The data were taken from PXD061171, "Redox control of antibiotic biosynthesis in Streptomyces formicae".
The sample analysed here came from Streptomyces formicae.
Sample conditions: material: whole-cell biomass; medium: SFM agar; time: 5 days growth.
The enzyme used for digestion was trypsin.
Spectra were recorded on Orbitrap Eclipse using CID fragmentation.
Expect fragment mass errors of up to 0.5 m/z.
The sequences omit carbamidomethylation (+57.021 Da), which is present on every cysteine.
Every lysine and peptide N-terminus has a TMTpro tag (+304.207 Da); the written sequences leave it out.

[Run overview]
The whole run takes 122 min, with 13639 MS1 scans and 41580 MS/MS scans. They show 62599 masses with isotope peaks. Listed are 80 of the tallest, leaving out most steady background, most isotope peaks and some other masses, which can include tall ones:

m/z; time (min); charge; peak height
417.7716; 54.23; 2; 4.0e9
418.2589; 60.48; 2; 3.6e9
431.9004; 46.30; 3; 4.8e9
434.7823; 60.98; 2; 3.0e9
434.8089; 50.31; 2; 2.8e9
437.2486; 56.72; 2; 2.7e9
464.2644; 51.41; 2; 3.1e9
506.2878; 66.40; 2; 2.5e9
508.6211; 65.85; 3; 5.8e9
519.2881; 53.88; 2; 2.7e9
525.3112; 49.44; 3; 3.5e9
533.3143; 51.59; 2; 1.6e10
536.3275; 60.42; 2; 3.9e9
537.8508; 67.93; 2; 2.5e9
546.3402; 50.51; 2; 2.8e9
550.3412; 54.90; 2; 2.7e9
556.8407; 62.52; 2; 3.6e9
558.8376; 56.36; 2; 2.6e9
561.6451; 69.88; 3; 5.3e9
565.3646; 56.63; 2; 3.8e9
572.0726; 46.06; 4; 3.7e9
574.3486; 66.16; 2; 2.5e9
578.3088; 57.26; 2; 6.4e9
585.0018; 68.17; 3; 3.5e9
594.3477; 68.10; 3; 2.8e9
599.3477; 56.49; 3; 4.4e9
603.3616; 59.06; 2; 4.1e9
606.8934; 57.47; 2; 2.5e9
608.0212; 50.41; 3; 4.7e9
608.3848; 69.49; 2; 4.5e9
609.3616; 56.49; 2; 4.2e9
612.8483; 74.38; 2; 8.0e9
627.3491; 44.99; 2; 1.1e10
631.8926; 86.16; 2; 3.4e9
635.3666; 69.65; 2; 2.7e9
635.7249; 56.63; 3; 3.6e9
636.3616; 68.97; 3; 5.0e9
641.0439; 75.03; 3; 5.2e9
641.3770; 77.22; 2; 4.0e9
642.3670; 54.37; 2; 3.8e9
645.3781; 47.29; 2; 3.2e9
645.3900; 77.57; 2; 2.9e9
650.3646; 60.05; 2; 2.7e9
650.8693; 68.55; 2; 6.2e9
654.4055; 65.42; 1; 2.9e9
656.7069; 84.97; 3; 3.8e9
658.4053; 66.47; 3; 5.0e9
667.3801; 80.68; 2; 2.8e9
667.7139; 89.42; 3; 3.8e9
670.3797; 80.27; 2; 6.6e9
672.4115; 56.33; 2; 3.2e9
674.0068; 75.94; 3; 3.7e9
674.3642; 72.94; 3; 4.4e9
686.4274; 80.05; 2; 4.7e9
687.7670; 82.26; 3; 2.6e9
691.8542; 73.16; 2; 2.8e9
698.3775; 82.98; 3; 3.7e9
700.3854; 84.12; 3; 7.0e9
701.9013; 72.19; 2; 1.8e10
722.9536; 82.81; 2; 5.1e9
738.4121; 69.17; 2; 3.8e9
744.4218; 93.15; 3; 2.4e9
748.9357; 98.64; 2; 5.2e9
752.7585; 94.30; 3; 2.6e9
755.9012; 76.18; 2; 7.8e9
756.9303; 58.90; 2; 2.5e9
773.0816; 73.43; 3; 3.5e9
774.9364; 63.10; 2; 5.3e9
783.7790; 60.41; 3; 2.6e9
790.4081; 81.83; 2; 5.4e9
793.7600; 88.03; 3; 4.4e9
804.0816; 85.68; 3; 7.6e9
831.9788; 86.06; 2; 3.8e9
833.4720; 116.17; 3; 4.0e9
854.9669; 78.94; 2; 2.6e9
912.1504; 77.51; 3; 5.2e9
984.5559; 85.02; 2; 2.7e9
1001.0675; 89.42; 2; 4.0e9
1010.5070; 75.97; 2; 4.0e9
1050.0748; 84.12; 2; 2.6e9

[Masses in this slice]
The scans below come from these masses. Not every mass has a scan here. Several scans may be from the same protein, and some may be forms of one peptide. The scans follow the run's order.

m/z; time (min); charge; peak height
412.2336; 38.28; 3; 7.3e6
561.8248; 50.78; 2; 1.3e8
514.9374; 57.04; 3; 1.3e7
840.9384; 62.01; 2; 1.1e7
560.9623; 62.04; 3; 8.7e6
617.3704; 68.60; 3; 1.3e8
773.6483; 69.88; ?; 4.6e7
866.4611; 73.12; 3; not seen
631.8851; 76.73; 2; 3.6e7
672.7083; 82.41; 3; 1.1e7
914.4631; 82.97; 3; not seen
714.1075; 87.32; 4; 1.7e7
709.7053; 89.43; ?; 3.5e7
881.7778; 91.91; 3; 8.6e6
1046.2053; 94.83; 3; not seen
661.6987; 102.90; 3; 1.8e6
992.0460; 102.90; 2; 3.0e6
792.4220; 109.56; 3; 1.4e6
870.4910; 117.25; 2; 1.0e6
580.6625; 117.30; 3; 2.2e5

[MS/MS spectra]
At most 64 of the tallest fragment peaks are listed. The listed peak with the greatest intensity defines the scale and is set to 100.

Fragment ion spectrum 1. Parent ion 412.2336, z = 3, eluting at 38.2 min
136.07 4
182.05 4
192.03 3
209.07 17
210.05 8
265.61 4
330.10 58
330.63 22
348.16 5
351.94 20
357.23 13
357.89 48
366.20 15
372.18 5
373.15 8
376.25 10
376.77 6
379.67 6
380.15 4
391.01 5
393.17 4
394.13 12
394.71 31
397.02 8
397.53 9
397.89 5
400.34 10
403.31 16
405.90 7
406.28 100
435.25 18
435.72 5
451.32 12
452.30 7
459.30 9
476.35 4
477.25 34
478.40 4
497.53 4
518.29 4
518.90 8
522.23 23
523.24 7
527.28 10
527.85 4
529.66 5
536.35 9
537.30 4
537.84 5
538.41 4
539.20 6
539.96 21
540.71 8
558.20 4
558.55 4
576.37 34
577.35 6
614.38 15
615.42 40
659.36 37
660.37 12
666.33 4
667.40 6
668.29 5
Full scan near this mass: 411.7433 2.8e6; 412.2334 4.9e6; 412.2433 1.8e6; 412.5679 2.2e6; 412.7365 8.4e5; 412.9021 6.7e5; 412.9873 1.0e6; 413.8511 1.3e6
Proposed peptide: ATVHRPSY (confidence 99%)
Peak identities:
136.07 4 imm Y
182.05 4 y1
192.03 3 ?
209.07 17 ?
210.05 8 ?
265.61 4 ?
330.10 58 y5++
330.63 22 ?
348.16 5 ?
351.94 20 ?
357.23 13 b4++
357.89 48 ?
366.20 15 y3
372.18 5 ?
373.15 8 ?
376.25 10 b1
376.77 6 ?
379.67 6 y6++
380.15 4 ?
391.01 5 ?
393.17 4 ?
394.13 12 ?
394.71 31 ?
397.02 8 ?
397.53 9 ?
397.89 5 ?
400.34 10 ?
403.31 16 ?
405.90 7 ?
406.28 100 p-H2O+++
435.25 18 b5++
435.72 5 ?
451.32 12 ?
452.30 7 ?
459.30 9 b2-H2O
476.35 4 ?
477.25 34 b2
478.40 4 b2 isotope
497.53 4 ?
518.29 4 ?
518.90 8 ?
522.23 23 y4
523.24 7 y4 isotope
527.28 10 b7++
527.85 4 ?
529.66 5 ?
536.35 9 ?
537.30 4 ?
537.84 5 ?
538.41 4 ?
539.20 6 ?
539.96 21 ?
540.71 8 ?
558.20 4 ?
558.55 4 ?
576.37 34 b3
577.35 6 b3 isotope
614.38 15 ?
615.42 40 ?
659.36 37 y5
660.37 12 y5 isotope
666.33 4 ?
667.40 6 ?
668.29 5 ?

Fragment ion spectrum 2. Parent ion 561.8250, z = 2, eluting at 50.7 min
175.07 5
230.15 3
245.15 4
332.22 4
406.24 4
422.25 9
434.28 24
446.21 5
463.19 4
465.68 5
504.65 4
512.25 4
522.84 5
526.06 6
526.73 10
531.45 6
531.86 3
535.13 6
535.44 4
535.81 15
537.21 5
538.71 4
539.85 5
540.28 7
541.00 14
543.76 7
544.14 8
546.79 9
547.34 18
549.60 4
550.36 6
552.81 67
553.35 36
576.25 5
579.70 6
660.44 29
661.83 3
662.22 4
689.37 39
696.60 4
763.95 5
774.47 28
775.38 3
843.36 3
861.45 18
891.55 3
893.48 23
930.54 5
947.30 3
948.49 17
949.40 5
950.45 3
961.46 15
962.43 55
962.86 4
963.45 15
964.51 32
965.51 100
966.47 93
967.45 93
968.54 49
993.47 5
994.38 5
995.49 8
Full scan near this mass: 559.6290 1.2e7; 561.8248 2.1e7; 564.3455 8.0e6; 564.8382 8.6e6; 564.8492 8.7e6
Proposed peptide: ELLNSSR (confidence 99%)
Peak identities:
175.07 5 y1
230.15 3 ?
245.15 4 y2-NH3
332.22 4 y3-NH3
406.24 4 a1
422.25 9 ?
434.28 24 b1
446.21 5 y4-NH3
463.19 4 y4
465.68 5 ?
504.65 4 ?
512.25 4 ?
522.84 5 ?
526.06 6 ?
526.73 10 ?
531.45 6 ?
531.86 3 ?
535.13 6 ?
535.44 4 ?
535.81 15 ?
537.21 5 ?
538.71 4 ?
539.85 5 ?
540.28 7 ?
541.00 14 ?
543.76 7 ?
544.14 8 ?
546.79 9 ?
547.34 18 b2
549.60 4 ?
550.36 6 ?
552.81 67 p-H2O++
553.35 36 ?
576.25 5 y5
579.70 6 ?
660.44 29 b3
661.83 3 ?
662.22 4 ?
689.37 39 y6
696.60 4 ?
763.95 5 ?
774.47 28 b4
775.38 3 b4 isotope
843.36 3 ?
861.45 18 b5
891.55 3 ?
893.48 23 ?
930.54 5 b6-H2O
947.30 3 ?
948.49 17 b6
949.40 5 b6 isotope
950.45 3 ?
961.46 15 ?
962.43 55 ?
962.86 4 ?
963.45 15 ?
964.51 32 ?
965.51 100 ?
966.47 93 ?
967.45 93 ?
968.54 49 ?
993.47 5 ?
994.38 5 ?
995.49 8 ?

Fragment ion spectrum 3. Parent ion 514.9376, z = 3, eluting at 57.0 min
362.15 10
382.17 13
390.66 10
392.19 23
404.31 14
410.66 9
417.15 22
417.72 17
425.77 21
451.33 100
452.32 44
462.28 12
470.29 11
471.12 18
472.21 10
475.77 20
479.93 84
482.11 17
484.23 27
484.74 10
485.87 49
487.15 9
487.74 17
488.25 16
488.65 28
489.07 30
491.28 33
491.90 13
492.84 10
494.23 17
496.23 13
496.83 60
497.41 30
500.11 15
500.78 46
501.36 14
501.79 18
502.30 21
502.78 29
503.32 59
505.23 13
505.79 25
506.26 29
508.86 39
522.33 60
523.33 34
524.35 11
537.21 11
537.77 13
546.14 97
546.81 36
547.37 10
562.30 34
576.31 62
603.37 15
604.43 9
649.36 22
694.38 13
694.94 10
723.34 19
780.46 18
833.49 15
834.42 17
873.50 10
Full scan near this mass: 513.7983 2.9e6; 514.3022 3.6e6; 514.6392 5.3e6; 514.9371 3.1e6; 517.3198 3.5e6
Proposed peptide: VGDFGNSGIVHH (confidence 90%)
Peak identities:
362.15 10 ?
382.17 13 y7++
390.66 10 ?
392.19 23 y3
404.31 14 b1
410.66 9 y8++
417.15 22 ?
417.72 17 ?
425.77 21 ?
451.33 100 ?
452.32 44 ?
462.28 12 ?
470.29 11 ?
471.12 18 ?
472.21 10 ?
475.77 20 ?
479.93 84 ?
482.11 17 ?
484.23 27 y9++
484.74 10 ?
485.87 49 ?
487.15 9 ?
487.74 17 ?
488.25 16 ?
488.65 28 ?
489.07 30 ?
491.28 33 b7++
491.90 13 ?
492.84 10 ?
494.23 17 ?
496.23 13 ?
496.83 60 ?
497.41 30 ?
500.11 15 ?
500.78 46 ?
501.36 14 ?
501.79 18 ?
502.30 21 ?
502.78 29 ?
503.32 59 ?
505.23 13 y4
505.79 25 ?
506.26 29 ?
508.86 39 ?
522.33 60 ?
523.33 34 ?
524.35 11 ?
537.21 11 ?
537.77 13 ?
546.14 97 ?
546.81 36 ?
547.37 10 ?
562.30 34 y5
576.31 62 b3 or b9++
603.37 15 ?
604.43 9 ?
649.36 22 y6
694.38 13 b11++
694.94 10 ?
723.34 19 b4
780.46 18 b5
833.49 15 ?
834.42 17 ?
873.50 10 ?

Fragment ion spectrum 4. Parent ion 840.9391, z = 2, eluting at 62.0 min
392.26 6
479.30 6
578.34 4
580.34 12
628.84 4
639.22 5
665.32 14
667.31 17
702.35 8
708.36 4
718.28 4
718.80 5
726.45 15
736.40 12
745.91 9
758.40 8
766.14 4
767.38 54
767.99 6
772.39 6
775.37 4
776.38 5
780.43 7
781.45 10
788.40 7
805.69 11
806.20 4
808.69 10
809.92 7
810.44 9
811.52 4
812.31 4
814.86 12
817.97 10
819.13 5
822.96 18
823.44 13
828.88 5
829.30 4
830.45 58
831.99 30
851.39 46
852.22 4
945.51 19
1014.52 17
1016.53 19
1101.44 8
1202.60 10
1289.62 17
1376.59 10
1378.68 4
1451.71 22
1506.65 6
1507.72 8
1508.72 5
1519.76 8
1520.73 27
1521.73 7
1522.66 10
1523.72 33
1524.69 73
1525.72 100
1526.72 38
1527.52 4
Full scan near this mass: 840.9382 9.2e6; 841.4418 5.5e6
Proposed peptide: SSWADYSKE (confidence 99%)
Peak identities:
392.26 6 b1
479.30 6 b2
578.34 4 ?
580.34 12 y2
628.84 4 ?
639.22 5 ?
665.32 14 b3
667.31 17 y3
702.35 8 ?
708.36 4 a4
718.28 4 b4-H2O
718.80 5 ?
726.45 15 ?
736.40 12 b4
745.91 9 ?
758.40 8 ?
766.14 4 ?
767.38 54 b8++
767.99 6 ?
772.39 6 ?
775.37 4 ?
776.38 5 ?
780.43 7 ?
781.45 10 ?
788.40 7 ?
805.69 11 ?
806.20 4 ?
808.69 10 ?
809.92 7 ?
810.44 9 ?
811.52 4 ?
812.31 4 ?
814.86 12 ?
817.97 10 ?
819.13 5 ?
822.96 18 ?
823.44 13 a5
828.88 5 ?
829.30 4 ?
830.45 58 y4
831.99 30 p-H2O++
851.39 46 b5
852.22 4 b5 isotope
945.51 19 y5
1014.52 17 b6
1016.53 19 y6
1101.44 8 b7
1202.60 10 y7
1289.62 17 y8
1376.59 10 ?
1378.68 4 ?
1451.71 22 ?
1506.65 6 ?
1507.72 8 ?
1508.72 5 ?
1519.76 8 ?
1520.73 27 ?
1521.73 7 ?
1522.66 10 ?
1523.72 33 ?
1524.69 73 ?
1525.72 100 ?
1526.72 38 ?
1527.52 4 ?

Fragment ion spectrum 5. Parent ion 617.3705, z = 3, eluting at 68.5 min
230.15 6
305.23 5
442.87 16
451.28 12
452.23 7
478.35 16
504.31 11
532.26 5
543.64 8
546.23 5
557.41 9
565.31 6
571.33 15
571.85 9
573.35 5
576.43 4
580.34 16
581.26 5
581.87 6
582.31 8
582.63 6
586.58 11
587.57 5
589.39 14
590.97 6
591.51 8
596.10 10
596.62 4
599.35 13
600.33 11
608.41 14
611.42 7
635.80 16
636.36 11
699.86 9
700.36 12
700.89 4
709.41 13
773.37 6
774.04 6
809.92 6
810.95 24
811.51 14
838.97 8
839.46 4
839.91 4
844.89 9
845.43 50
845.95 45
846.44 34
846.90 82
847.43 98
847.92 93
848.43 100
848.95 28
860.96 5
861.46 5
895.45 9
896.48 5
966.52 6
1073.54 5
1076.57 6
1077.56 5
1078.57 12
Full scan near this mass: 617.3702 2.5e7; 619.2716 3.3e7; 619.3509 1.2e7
Proposed peptide: FKAWEEK (confidence 90%)
Peak identities:
230.15 6 ?
305.23 5 ?
442.87 16 b2++
451.28 12 y1
452.23 7 ?
478.35 16 b3++
504.31 11 ?
532.26 5 ?
543.64 8 ?
546.23 5 ?
557.41 9 ?
565.31 6 ?
571.33 15 b4++
571.85 9 ?
573.35 5 ?
576.43 4 ?
580.34 16 y2
581.26 5 y2 isotope
581.87 6 ?
582.31 8 ?
582.63 6 ?
586.58 11 ?
587.57 5 ?
589.39 14 ?
590.97 6 ?
591.51 8 ?
596.10 10 ?
596.62 4 ?
599.35 13 ?
600.33 11 ?
608.41 14 ?
611.42 7 ?
635.80 16 b5++
636.36 11 ?
699.86 9 y6++
700.36 12 ?
700.89 4 ?
709.41 13 y3
773.37 6 ?
774.04 6 ?
809.92 6 ?
810.95 24 ?
811.51 14 ?
838.97 8 ?
839.46 4 ?
839.91 4 ?
844.89 9 ?
845.43 50 ?
845.95 45 ?
846.44 34 ?
846.90 82 ?
847.43 98 ?
847.92 93 ?
848.43 100 ?
848.95 28 ?
860.96 5 ?
861.46 5 ?
895.45 9 y4
896.48 5 y4 isotope
966.52 6 y5
1073.54 5 ?
1076.57 6 ?
1077.56 5 ?
1078.57 12 ?

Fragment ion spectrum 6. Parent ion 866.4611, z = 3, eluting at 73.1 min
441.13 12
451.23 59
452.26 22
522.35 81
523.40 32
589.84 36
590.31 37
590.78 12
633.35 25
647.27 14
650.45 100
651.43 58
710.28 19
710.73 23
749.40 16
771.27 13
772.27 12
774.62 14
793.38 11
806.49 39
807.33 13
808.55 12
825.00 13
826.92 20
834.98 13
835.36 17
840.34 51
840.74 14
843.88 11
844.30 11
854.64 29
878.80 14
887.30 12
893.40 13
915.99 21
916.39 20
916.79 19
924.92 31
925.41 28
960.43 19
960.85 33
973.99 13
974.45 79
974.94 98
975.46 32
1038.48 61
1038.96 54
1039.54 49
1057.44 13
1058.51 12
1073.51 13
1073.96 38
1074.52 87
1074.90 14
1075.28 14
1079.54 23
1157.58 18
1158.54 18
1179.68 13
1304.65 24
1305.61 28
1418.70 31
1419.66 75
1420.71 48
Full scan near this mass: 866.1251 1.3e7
Proposed peptide: no reliable match

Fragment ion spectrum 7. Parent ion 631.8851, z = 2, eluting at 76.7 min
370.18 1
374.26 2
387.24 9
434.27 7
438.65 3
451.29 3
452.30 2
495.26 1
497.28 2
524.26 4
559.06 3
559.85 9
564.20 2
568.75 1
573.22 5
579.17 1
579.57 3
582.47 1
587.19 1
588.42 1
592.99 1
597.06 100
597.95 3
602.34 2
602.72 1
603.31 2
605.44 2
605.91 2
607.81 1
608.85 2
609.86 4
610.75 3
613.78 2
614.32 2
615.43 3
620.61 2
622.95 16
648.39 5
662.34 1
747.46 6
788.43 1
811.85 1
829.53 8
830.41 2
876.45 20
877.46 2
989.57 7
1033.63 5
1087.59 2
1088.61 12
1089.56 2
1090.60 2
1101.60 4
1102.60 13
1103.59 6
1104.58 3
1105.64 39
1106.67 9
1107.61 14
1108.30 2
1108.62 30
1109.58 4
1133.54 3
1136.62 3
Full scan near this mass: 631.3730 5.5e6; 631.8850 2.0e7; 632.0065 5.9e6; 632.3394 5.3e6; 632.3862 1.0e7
Proposed peptide: ETLVELVR (confidence 98%)
Peak identities:
370.18 1 ?
374.26 2 ?
387.24 9 y3
434.27 7 b1
438.65 3 ?
451.29 3 ?
452.30 2 ?
495.26 1 ?
497.28 2 ?
524.26 4 ?
559.06 3 ?
559.85 9 ?
564.20 2 ?
568.75 1 ?
573.22 5 ?
579.17 1 ?
579.57 3 ?
582.47 1 ?
587.19 1 ?
588.42 1 ?
592.99 1 ?
597.06 100 ?
597.95 3 ?
602.34 2 ?
602.72 1 ?
603.31 2 ?
605.44 2 ?
605.91 2 ?
607.81 1 ?
608.85 2 ?
609.86 4 ?
610.75 3 ?
613.78 2 ?
614.32 2 ?
615.43 3 y5
620.61 2 ?
622.95 16 p-H2O++
648.39 5 b3
662.34 1 ?
747.46 6 b4
788.43 1 ?
811.85 1 ?
829.53 8 y7
830.41 2 y7 isotope
876.45 20 b5
877.46 2 b5 isotope
989.57 7 b6
1033.63 5 ?
1087.59 2 ?
1088.61 12 b7
1089.56 2 b7 isotope
1090.60 2 ?
1101.60 4 ?
1102.60 13 ?
1103.59 6 ?
1104.58 3 ?
1105.64 39 ?
1106.67 9 ?
1107.61 14 ?
1108.30 2 ?
1108.62 30 ?
1109.58 4 ?
1133.54 3 ?
1136.62 3 ?

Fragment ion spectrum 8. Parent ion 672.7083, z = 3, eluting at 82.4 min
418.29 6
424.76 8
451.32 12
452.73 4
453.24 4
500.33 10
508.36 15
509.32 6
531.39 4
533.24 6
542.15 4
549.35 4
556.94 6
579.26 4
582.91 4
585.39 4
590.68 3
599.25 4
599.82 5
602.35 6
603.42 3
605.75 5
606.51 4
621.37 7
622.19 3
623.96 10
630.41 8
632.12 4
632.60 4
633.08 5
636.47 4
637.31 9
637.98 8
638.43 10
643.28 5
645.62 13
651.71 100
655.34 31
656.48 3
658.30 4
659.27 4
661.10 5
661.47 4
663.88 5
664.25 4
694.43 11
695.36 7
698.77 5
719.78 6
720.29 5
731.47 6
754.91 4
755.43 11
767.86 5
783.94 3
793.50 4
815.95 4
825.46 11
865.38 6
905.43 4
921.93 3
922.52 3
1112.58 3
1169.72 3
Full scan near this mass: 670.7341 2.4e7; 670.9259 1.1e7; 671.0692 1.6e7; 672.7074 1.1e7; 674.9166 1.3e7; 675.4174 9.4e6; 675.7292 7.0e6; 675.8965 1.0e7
Proposed peptide: LLAEM[Oxidation]TDEVGHLVLR (confidence 90%)
Peak identities:
418.29 6 b1
424.76 8 ?
451.32 12 ?
452.73 4 ?
453.24 4 ?
500.33 10 y4
508.36 15 ?
509.32 6 ?
531.39 4 b2
533.24 6 ?
542.15 4 ?
549.35 4 ?
556.94 6 ?
579.26 4 ?
582.91 4 ?
585.39 4 ?
590.68 3 ?
599.25 4 ?
599.82 5 ?
602.35 6 b3
603.42 3 ?
605.75 5 ?
606.51 4 ?
621.37 7 ?
622.19 3 ?
623.96 10 ?
630.41 8 ?
632.12 4 ?
632.60 4 ?
633.08 5 ?
636.47 4 ?
637.31 9 y5
637.98 8 ?
638.43 10 ?
643.28 5 y11++
645.62 13 ?
651.71 100 ?
655.34 31 ?
656.48 3 ?
658.30 4 ?
659.27 4 ?
661.10 5 ?
661.47 4 ?
663.88 5 ?
664.25 4 ?
694.43 11 y6
695.36 7 ?
698.77 5 ?
719.78 6 ?
720.29 5 ?
731.47 6 b4
754.91 4 ?
755.43 11 ?
767.86 5 ?
783.94 3 ?
793.50 4 y7
815.95 4 ?
825.46 11 ?
865.38 6 ?
905.43 4 ?
921.93 3 ?
922.52 3 y8
1112.58 3 ?
1169.72 3 ?

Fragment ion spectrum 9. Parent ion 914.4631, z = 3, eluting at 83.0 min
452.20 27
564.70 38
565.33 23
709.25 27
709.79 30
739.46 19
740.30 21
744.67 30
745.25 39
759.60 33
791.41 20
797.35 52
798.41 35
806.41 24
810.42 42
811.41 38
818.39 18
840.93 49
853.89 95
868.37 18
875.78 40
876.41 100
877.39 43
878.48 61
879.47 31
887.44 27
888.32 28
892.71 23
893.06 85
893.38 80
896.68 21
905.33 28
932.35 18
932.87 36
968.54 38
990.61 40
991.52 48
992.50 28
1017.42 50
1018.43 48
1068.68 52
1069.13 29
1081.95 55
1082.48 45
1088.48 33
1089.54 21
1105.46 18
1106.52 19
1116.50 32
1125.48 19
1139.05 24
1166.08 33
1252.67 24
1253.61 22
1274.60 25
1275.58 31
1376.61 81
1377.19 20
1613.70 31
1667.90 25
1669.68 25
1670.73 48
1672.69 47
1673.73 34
Proposed peptide: TTLEEIHSSDAFDLANLSVAM[Oxidation]R picked at isotope +1 (confidence 99%)
Peak identities:
452.20 27 ?
564.70 38 b7++
565.33 23 ?
709.25 27 b10++
709.79 30 ?
739.46 19 ?
740.30 21 ?
744.67 30 ?
745.25 39 b11++
759.60 33 ?
791.41 20 ?
797.35 52 ?
798.41 35 ?
806.41 24 y7
810.42 42 ?
811.41 38 ?
818.39 18 b12++
840.93 49 ?
853.89 95 ?
868.37 18 ?
875.78 40 ?
876.41 100 b13++
877.39 43 ?
878.48 61 b5
879.47 31 b5 isotope
887.44 27 ?
888.32 28 ?
892.71 23 ?
893.06 85 ?
893.38 80 ?
896.68 21 ?
905.33 28 ?
932.35 18 ?
932.87 36 b14++
968.54 38 ?
990.61 40 y9
991.52 48 b6
992.50 28 b6 isotope
1017.42 50 ?
1018.43 48 ?
1068.68 52 ?
1069.13 29 ?
1081.95 55 b17++
1082.48 45 ?
1088.48 33 ?
1089.54 21 ?
1105.46 18 y10
1106.52 19 ?
1116.50 32 ?
1125.48 19 b18++
1139.05 24 ?
1166.08 33 ?
1252.67 24 y11
1253.61 22 y11 isotope
1274.60 25 b21-H2O++ or a9
1275.58 31 ?
1376.61 81 ?
1377.19 20 ?
1613.70 31 ?
1667.90 25 ?
1669.68 25 ?
1670.73 48 ?
1672.69 47 ?
1673.73 34 ?

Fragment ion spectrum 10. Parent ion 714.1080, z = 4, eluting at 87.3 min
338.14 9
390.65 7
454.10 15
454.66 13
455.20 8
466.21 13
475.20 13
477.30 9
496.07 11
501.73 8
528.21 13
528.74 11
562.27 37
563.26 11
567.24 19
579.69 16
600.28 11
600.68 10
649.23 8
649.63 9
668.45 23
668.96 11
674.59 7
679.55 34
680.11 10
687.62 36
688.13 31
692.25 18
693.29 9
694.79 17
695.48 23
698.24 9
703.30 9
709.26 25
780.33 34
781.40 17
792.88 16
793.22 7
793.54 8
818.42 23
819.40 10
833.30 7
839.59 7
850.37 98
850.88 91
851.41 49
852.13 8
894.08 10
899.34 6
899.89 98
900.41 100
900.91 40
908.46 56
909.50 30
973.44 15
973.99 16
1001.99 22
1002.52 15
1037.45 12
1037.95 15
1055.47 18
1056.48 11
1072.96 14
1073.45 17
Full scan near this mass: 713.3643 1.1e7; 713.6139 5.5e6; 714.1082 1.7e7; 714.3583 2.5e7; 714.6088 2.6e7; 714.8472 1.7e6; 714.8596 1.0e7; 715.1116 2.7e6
Proposed peptide: TAPEDLADRDPVDVFGAAFSHYR (confidence 99%)
Peak identities:
338.14 9 y2
390.65 7 y6++
454.10 15 ?
454.66 13 ?
455.20 8 ?
466.21 13 ?
475.20 13 y3
477.30 9 b2
496.07 11 ?
501.73 8 b7++
528.21 13 ?
528.74 11 ?
562.27 37 y4
563.26 11 y4 isotope
567.24 19 ?
579.69 16 ?
600.28 11 ?
600.68 10 ?
649.23 8 ?
649.63 9 ?
668.45 23 ?
668.96 11 ?
674.59 7 ?
679.55 34 y18+++
680.11 10 ?
687.62 36 ?
688.13 31 ?
692.25 18 ?
693.29 9 ?
694.79 17 ?
695.48 23 ?
698.24 9 ?
703.30 9 b4
709.26 25 y5
780.33 34 y6
781.40 17 y6 isotope
792.88 16 b12++
793.22 7 ?
793.54 8 ?
818.42 23 b5
819.40 10 b5 isotope
833.30 7 ?
839.59 7 b21+++
850.37 98 b13++
850.88 91 ?
851.41 49 y7
852.13 8 ?
894.08 10 ?
899.34 6 ?
899.89 98 ?
900.41 100 b14++
900.91 40 ?
908.46 56 y8
909.50 30 y8 isotope
973.44 15 ?
973.99 16 b15++
1001.99 22 b16++
1002.52 15 b7
1037.45 12 y9-H2O or b17++
1037.95 15 ?
1055.47 18 y9
1056.48 11 y9 isotope
1072.96 14 b18++
1073.45 17 ?

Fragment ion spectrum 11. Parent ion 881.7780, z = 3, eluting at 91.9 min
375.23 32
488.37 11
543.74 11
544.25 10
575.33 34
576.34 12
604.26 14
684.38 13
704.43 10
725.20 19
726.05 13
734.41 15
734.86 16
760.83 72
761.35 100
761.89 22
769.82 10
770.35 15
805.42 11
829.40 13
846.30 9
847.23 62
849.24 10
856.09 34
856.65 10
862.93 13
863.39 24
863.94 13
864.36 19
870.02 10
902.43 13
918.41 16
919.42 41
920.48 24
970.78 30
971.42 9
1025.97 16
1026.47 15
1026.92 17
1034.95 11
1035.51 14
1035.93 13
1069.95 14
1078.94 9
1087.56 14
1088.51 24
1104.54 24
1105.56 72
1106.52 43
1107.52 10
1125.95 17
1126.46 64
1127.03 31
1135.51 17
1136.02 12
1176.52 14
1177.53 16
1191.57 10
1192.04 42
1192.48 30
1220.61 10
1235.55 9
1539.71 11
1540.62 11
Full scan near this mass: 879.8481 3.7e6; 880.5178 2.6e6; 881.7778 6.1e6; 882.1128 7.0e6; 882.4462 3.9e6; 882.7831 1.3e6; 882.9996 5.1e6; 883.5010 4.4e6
Proposed peptide: EELNGASVDFTAWNTESILSR (confidence 99%)
Peak identities:
375.23 32 y3
488.37 11 y4
543.74 11 ?
544.25 10 ?
575.33 34 y5
576.34 12 y5 isotope
604.26 14 ?
684.38 13 ?
704.43 10 y6
725.20 19 ?
726.05 13 ?
734.41 15 ?
734.86 16 b11++
760.83 72 b12-H2O++
761.35 100 ?
761.89 22 ?
769.82 10 b12++
770.35 15 ?
805.42 11 y7
829.40 13 b5-H2O
846.30 9 ?
847.23 62 ?
849.24 10 ?
856.09 34 ?
856.65 10 ?
862.93 13 b13++
863.39 24 ?
863.94 13 ?
864.36 19 ?
870.02 10 ?
902.43 13 y8-NH3
918.41 16 b6 or y17-H2O++
919.42 41 y8
920.48 24 y8 isotope
970.78 30 b15++
971.42 9 ?
1025.97 16 b16-H2O++
1026.47 15 ?
1026.92 17 ?
1034.95 11 b16++
1035.51 14 ?
1035.93 13 ?
1069.95 14 ?
1078.94 9 b17++
1087.56 14 b8-NH3 or y9-H2O
1088.51 24 y9-NH3
1104.54 24 b8
1105.56 72 y9
1106.52 43 y9 isotope
1107.52 10 ?
1125.95 17 ?
1126.46 64 ?
1127.03 31 ?
1135.51 17 b18++
1136.02 12 ?
1176.52 14 y10
1177.53 16 ?
1191.57 10 ?
1192.04 42 b19++
1192.48 30 ?
1220.61 10 ?
1235.55 9 b20++
1539.71 11 y13
1540.62 11 y13 isotope

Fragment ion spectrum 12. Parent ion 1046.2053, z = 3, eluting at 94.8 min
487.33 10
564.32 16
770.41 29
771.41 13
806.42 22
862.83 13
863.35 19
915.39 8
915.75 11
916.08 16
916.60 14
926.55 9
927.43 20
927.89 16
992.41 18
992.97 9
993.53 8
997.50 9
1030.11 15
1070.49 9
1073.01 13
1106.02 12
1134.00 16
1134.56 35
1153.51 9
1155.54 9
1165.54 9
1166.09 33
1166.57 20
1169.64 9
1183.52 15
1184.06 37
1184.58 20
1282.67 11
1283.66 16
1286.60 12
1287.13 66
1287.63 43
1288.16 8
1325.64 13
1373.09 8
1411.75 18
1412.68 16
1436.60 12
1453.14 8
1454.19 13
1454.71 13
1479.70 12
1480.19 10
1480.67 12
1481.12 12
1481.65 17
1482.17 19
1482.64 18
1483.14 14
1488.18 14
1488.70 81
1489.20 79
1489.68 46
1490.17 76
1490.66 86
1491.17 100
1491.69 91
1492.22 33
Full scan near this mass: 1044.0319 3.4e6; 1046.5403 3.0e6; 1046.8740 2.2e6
Proposed peptide: GSDLEWYQ[Deamidated]GIRDELTAAGVPGELAQR (confidence 80%) / GSDLEWYQGIRDELTAAGVPGELAQR picked at isotope +1 (confidence 10%)
Peak identities, taking the likeliest candidate:
487.33 10 y4
564.32 16 b3
770.41 29 y7
771.41 13 y7 isotope
806.42 22 b5
862.83 13 ?
863.35 19 b12++
915.39 8 ?
915.75 11 ?
916.08 16 ?
916.60 14 ?
926.55 9 y9
927.43 20 ?
927.89 16 b13++
992.41 18 b6
992.97 9 ?
993.53 8 ?
997.50 9 y10
1030.11 15 ?
1070.49 9 b16++
1073.01 13 y20++
1106.02 12 b17++
1134.00 16 ?
1134.56 35 b18++
1153.51 9 ?
1155.54 9 b7
1165.54 9 ?
1166.09 33 y21++
1166.57 20 ?
1169.64 9 y12
1183.52 15 ?
1184.06 37 b19++
1184.58 20 ?
1282.67 11 y13
1283.66 16 ?
1286.60 12 ?
1287.13 66 y23++
1287.63 43 ?
1288.16 8 ?
1325.64 13 b22++
1373.09 8 ?
1411.75 18 y14
1412.68 16 y14 isotope
1436.60 12 ?
1453.14 8 ?
1454.19 13 ?
1454.71 13 b10
1479.70 12 ?
1480.19 10 ?
1480.67 12 ?
1481.12 12 ?
1481.65 17 b25++
1482.17 19 ?
1482.64 18 ?
1483.14 14 ?
1488.18 14 ?
1488.70 81 ?
1489.20 79 ?
1489.68 46 ?
1490.17 76 ?
1490.66 86 ?
1491.17 100 ?
1491.69 91 ?
1492.22 33 ?

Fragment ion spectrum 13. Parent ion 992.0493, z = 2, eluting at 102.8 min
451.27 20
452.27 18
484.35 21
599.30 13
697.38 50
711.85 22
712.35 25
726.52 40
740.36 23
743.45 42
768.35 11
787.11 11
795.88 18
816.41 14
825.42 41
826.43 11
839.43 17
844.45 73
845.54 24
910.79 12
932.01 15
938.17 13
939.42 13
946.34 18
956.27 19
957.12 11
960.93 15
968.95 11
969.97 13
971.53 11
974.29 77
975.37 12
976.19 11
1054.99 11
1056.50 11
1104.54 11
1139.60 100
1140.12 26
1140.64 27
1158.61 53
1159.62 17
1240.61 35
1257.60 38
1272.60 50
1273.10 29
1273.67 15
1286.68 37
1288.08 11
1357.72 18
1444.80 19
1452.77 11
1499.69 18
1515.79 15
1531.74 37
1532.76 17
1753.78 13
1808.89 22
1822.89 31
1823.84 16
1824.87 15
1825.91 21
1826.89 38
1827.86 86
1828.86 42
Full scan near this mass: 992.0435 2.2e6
Proposed peptide: FSSAFPALDIVAVADR (confidence 99%)
Peak identities:
451.27 20 ?
452.27 18 b1
484.35 21 ?
599.30 13 ?
697.38 50 b4
711.85 22 ?
712.35 25 ?
726.52 40 ?
740.36 23 ?
743.45 42 y7
768.35 11 ?
787.11 11 ?
795.88 18 ?
816.41 14 a5
825.42 41 ?
826.43 11 ?
839.43 17 ?
844.45 73 b5
845.54 24 b5 isotope
910.79 12 ?
932.01 15 ?
938.17 13 ?
939.42 13 ?
946.34 18 ?
956.27 19 ?
957.12 11 ?
960.93 15 ?
968.95 11 ?
969.97 13 ?
971.53 11 y9
974.29 77 ?
975.37 12 ?
976.19 11 ?
1054.99 11 ?
1056.50 11 ?
1104.54 11 ?
1139.60 100 y11
1140.12 26 ?
1140.64 27 ?
1158.61 53 ?
1159.62 17 ?
1240.61 35 b9
1257.60 38 ?
1272.60 50 ?
1273.10 29 ?
1273.67 15 ?
1286.68 37 y12
1288.08 11 ?
1357.72 18 y13
1444.80 19 y14
1452.77 11 b11
1499.69 18 ?
1515.79 15 ?
1531.74 37 y15
1532.76 17 y15 isotope
1753.78 13 ?
1808.89 22 b15
1822.89 31 ?
1823.84 16 ?
1824.87 15 ?
1825.91 21 ?
1826.89 38 ?
1827.86 86 ?
1828.86 42 ?

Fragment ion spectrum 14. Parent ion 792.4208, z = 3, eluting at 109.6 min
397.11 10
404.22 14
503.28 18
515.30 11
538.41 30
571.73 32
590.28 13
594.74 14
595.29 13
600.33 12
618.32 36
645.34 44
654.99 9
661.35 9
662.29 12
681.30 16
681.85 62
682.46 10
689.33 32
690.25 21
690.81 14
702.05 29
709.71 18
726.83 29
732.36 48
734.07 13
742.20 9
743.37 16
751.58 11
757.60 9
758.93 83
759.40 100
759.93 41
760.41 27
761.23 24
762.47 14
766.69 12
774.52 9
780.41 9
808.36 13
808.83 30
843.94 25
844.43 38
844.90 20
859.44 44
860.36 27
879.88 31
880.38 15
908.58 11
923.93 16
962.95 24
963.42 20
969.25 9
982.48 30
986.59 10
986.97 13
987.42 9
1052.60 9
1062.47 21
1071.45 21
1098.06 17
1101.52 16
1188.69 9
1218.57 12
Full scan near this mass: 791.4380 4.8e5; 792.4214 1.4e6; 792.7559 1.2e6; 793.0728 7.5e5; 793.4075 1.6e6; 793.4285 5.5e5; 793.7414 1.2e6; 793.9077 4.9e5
Proposed peptide: VWDAVEALDNVVAADVQTR (confidence 90%)
Peak identities:
397.11 10 ?
404.22 14 y3 or b1
503.28 18 y4
515.30 11 ?
538.41 30 b7++
571.73 32 ?
590.28 13 b2
594.74 14 y11++ or b8++
595.29 13 ?
600.33 12 y5-H2O
618.32 36 y5
645.34 44 ?
654.99 9 ?
661.35 9 ?
662.29 12 ?
681.30 16 ?
681.85 62 ?
682.46 10 ?
689.33 32 y6
690.25 21 ?
690.81 14 ?
702.05 29 ?
709.71 18 ?
726.83 29 ?
732.36 48 ?
734.07 13 ?
742.20 9 ?
743.37 16 y7-NH3
751.58 11 ?
757.60 9 ?
758.93 83 ?
759.40 100 b11++
759.93 41 ?
760.41 27 y7
761.23 24 ?
762.47 14 ?
766.69 12 ?
774.52 9 ?
780.41 9 ?
808.36 13 b12++
808.83 30 ?
843.94 25 ?
844.43 38 b13++
844.90 20 ?
859.44 44 y8
860.36 27 y8 isotope
879.88 31 b14++
880.38 15 ?
908.58 11 ?
923.93 16 ?
962.95 24 ?
963.42 20 ?
969.25 9 ?
982.48 30 ?
986.59 10 ?
986.97 13 y18++ or b16++
987.42 9 ?
1052.60 9 ?
1062.47 21 ?
1071.45 21 ?
1098.06 17 ?
1101.52 16 b18++
1188.69 9 b8
1218.57 12 ?

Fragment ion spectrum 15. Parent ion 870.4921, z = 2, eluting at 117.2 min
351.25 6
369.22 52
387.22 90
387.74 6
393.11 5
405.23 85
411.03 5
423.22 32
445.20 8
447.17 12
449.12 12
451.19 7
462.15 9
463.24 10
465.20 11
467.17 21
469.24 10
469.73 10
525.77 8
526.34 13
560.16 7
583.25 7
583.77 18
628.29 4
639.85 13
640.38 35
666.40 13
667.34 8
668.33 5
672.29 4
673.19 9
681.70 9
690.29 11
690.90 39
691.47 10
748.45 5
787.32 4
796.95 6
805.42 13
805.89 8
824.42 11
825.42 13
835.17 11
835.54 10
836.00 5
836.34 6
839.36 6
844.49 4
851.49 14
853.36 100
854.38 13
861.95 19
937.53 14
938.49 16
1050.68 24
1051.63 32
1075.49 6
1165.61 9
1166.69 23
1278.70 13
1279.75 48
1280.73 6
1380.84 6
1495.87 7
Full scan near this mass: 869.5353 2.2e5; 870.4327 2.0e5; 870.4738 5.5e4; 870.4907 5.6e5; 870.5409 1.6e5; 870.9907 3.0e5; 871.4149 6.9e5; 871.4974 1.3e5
Proposed peptide: TFISALLDITDNL (confidence 80%)
Peak identities:
351.25 6 ?
369.22 52 ?
387.22 90 ?
387.74 6 ?
393.11 5 ?
405.23 85 ?
411.03 5 ?
423.22 32 ?
445.20 8 y4-NH3
447.17 12 ?
449.12 12 ?
451.19 7 ?
462.15 9 y4
463.24 10 ?
465.20 11 ?
467.17 21 ?
469.24 10 ?
469.73 10 ?
525.77 8 ?
526.34 13 ?
560.16 7 ?
583.25 7 ?
583.77 18 ?
628.29 4 ?
639.85 13 ?
640.38 35 ?
666.40 13 b3
667.34 8 ?
668.33 5 ?
672.29 4 y6-H2O
673.19 9 y6-NH3
681.70 9 ?
690.29 11 y6
690.90 39 ?
691.47 10 ?
748.45 5 ?
787.32 4 ?
796.95 6 ?
805.42 13 ?
805.89 8 ?
824.42 11 b5
825.42 13 ?
835.17 11 ?
835.54 10 ?
836.00 5 ?
836.34 6 ?
839.36 6 ?
844.49 4 ?
851.49 14 ?
853.36 100 ?
854.38 13 ?
861.95 19 ?
937.53 14 b6
938.49 16 ?
1050.68 24 b7
1051.63 32 ?
1075.49 6 ?
1165.61 9 b8
1166.69 23 ?
1278.70 13 b9
1279.75 48 ?
1280.73 6 ?
1380.84 6 ?
1495.87 7 ?

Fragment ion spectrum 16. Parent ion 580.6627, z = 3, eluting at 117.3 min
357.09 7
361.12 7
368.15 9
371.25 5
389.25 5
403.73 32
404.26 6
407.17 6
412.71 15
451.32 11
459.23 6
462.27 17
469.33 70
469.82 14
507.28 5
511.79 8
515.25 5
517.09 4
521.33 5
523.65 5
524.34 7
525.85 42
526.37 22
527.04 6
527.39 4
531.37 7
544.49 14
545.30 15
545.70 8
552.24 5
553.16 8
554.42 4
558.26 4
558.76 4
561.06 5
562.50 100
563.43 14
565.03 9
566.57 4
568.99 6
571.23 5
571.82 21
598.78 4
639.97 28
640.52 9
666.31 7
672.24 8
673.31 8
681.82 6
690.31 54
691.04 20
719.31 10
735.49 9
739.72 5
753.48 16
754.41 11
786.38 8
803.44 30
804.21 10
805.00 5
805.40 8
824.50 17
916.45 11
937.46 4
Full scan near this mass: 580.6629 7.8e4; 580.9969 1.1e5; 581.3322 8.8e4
Proposed peptide: TFISALLDITDNL (confidence 99%)
Peak identities:
357.09 7 ?
361.12 7 y3
368.15 9 ?
371.25 5 ?
389.25 5 ?
403.73 32 ?
404.26 6 ?
407.17 6 ?
412.71 15 ?
451.32 11 ?
459.23 6 ?
462.27 17 y4
469.33 70 b6++
469.82 14 ?
507.28 5 ?
511.79 8 ?
515.25 5 ?
517.09 4 ?
521.33 5 ?
523.65 5 ?
524.34 7 ?
525.85 42 b7++
526.37 22 ?
527.04 6 ?
527.39 4 ?
531.37 7 ?
544.49 14 ?
545.30 15 ?
545.70 8 ?
552.24 5 ?
553.16 8 ?
554.42 4 ?
558.26 4 y5-NH3
558.76 4 ?
561.06 5 ?
562.50 100 ?
563.43 14 ?
565.03 9 ?
566.57 4 ?
568.99 6 ?
571.23 5 ?
571.82 21 ?
598.78 4 ?
639.97 28 b9++
640.52 9 ?
666.31 7 ?
672.24 8 ?
673.31 8 y6-NH3
681.82 6 ?
690.31 54 y6
691.04 20 ?
719.31 10 ?
735.49 9 b4-H2O
739.72 5 ?
753.48 16 b4
754.41 11 ?
786.38 8 y7-NH3
803.44 30 y7
804.21 10 ?
805.00 5 ?
805.40 8 ?
824.50 17 b5
916.45 11 y8
937.46 4 ?

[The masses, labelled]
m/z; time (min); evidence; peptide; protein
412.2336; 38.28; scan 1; ATVHRPSY; NAD-specific glutamate dehydrogenase, large form (A0A291Q8Z4)
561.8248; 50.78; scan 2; ELLNSSR; NAD-specific glutamate dehydrogenase, large form (A0A291Q8Z4)
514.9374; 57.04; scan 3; VGDFGNSGIVHH; L-lactate dehydrogenase (A0A291QJ43)
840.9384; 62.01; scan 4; SSWADYSKE; NAD-specific glutamate dehydrogenase, large form (A0A291Q8Z4)
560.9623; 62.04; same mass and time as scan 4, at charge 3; SSWADYSKE; NAD-specific glutamate dehydrogenase, large form (A0A291Q8Z4)
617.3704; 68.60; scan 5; FKAWEEK; NAD-specific glutamate dehydrogenase, large form (A0A291Q8Z4)
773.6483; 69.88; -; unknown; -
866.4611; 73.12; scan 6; unknown; -
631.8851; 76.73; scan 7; ETLVELVR; L-lactate dehydrogenase (A0A291QJ43)
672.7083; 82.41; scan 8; LLAEM[Oxidation]TDEVGHLVLR; NAD-specific glutamate dehydrogenase, large form (A0A291Q8Z4)
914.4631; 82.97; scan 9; TTLEEIHSSDAFDLANLSVAM[Oxidation]R picked at isotope +1; NAD-specific glutamate dehydrogenase, large form (A0A291Q8Z4)
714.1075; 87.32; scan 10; TAPEDLADRDPVDVFGAAFSHYR; NAD-specific glutamate dehydrogenase, large form (A0A291Q8Z4)
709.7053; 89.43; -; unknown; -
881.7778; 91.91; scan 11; EELNGASVDFTAWNTESILSR; NAD-specific glutamate dehydrogenase, large form (A0A291Q8Z4)
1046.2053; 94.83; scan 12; GSDLEWYQ[Deamidated]GIRDELTAAGVPGELAQR (uncertain); NAD-specific glutamate dehydrogenase, large form (A0A291Q8Z4)
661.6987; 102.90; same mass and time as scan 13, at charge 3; FSSAFPALDIVAVADR; NAD-specific glutamate dehydrogenase, large form (A0A291Q8Z4)
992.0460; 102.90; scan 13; FSSAFPALDIVAVADR; NAD-specific glutamate dehydrogenase, large form (A0A291Q8Z4)
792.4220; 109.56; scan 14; VWDAVEALDNVVAADVQTR; NAD-specific glutamate dehydrogenase, large form (A0A291Q8Z4)
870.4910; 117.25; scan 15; TFISALLDITDNL (uncertain); NAD-specific glutamate dehydrogenase, large form (A0A291Q8Z4), if the peptide is right
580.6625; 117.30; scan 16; TFISALLDITDNL; NAD-specific glutamate dehydrogenase, large form (A0A291Q8Z4)

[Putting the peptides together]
- Scans 1, 2, 4, 5, 8, 9, 10, 11, 12, 13, 14 and 16: 12 peptides of NAD-specific glutamate dehydrogenase, large form (KY5_3163c, A0A291Q8Z4). These scans cover residues 59-81, 324-331, 468-488, 909-921, 1070-1078, 1233-1247, 1298-1304, 1414-1432, 1482-1507, 1511-1526, 1600-1606 and 1616-1637 of its 1647 residues. Scan 15 may belong here too.
- Scans 3 and 7: 2 peptides of L-lactate dehydrogenase (KY5_6713, A0A291QJ43). These scans cover residues 135-142 and 348-359 of its 359 residues.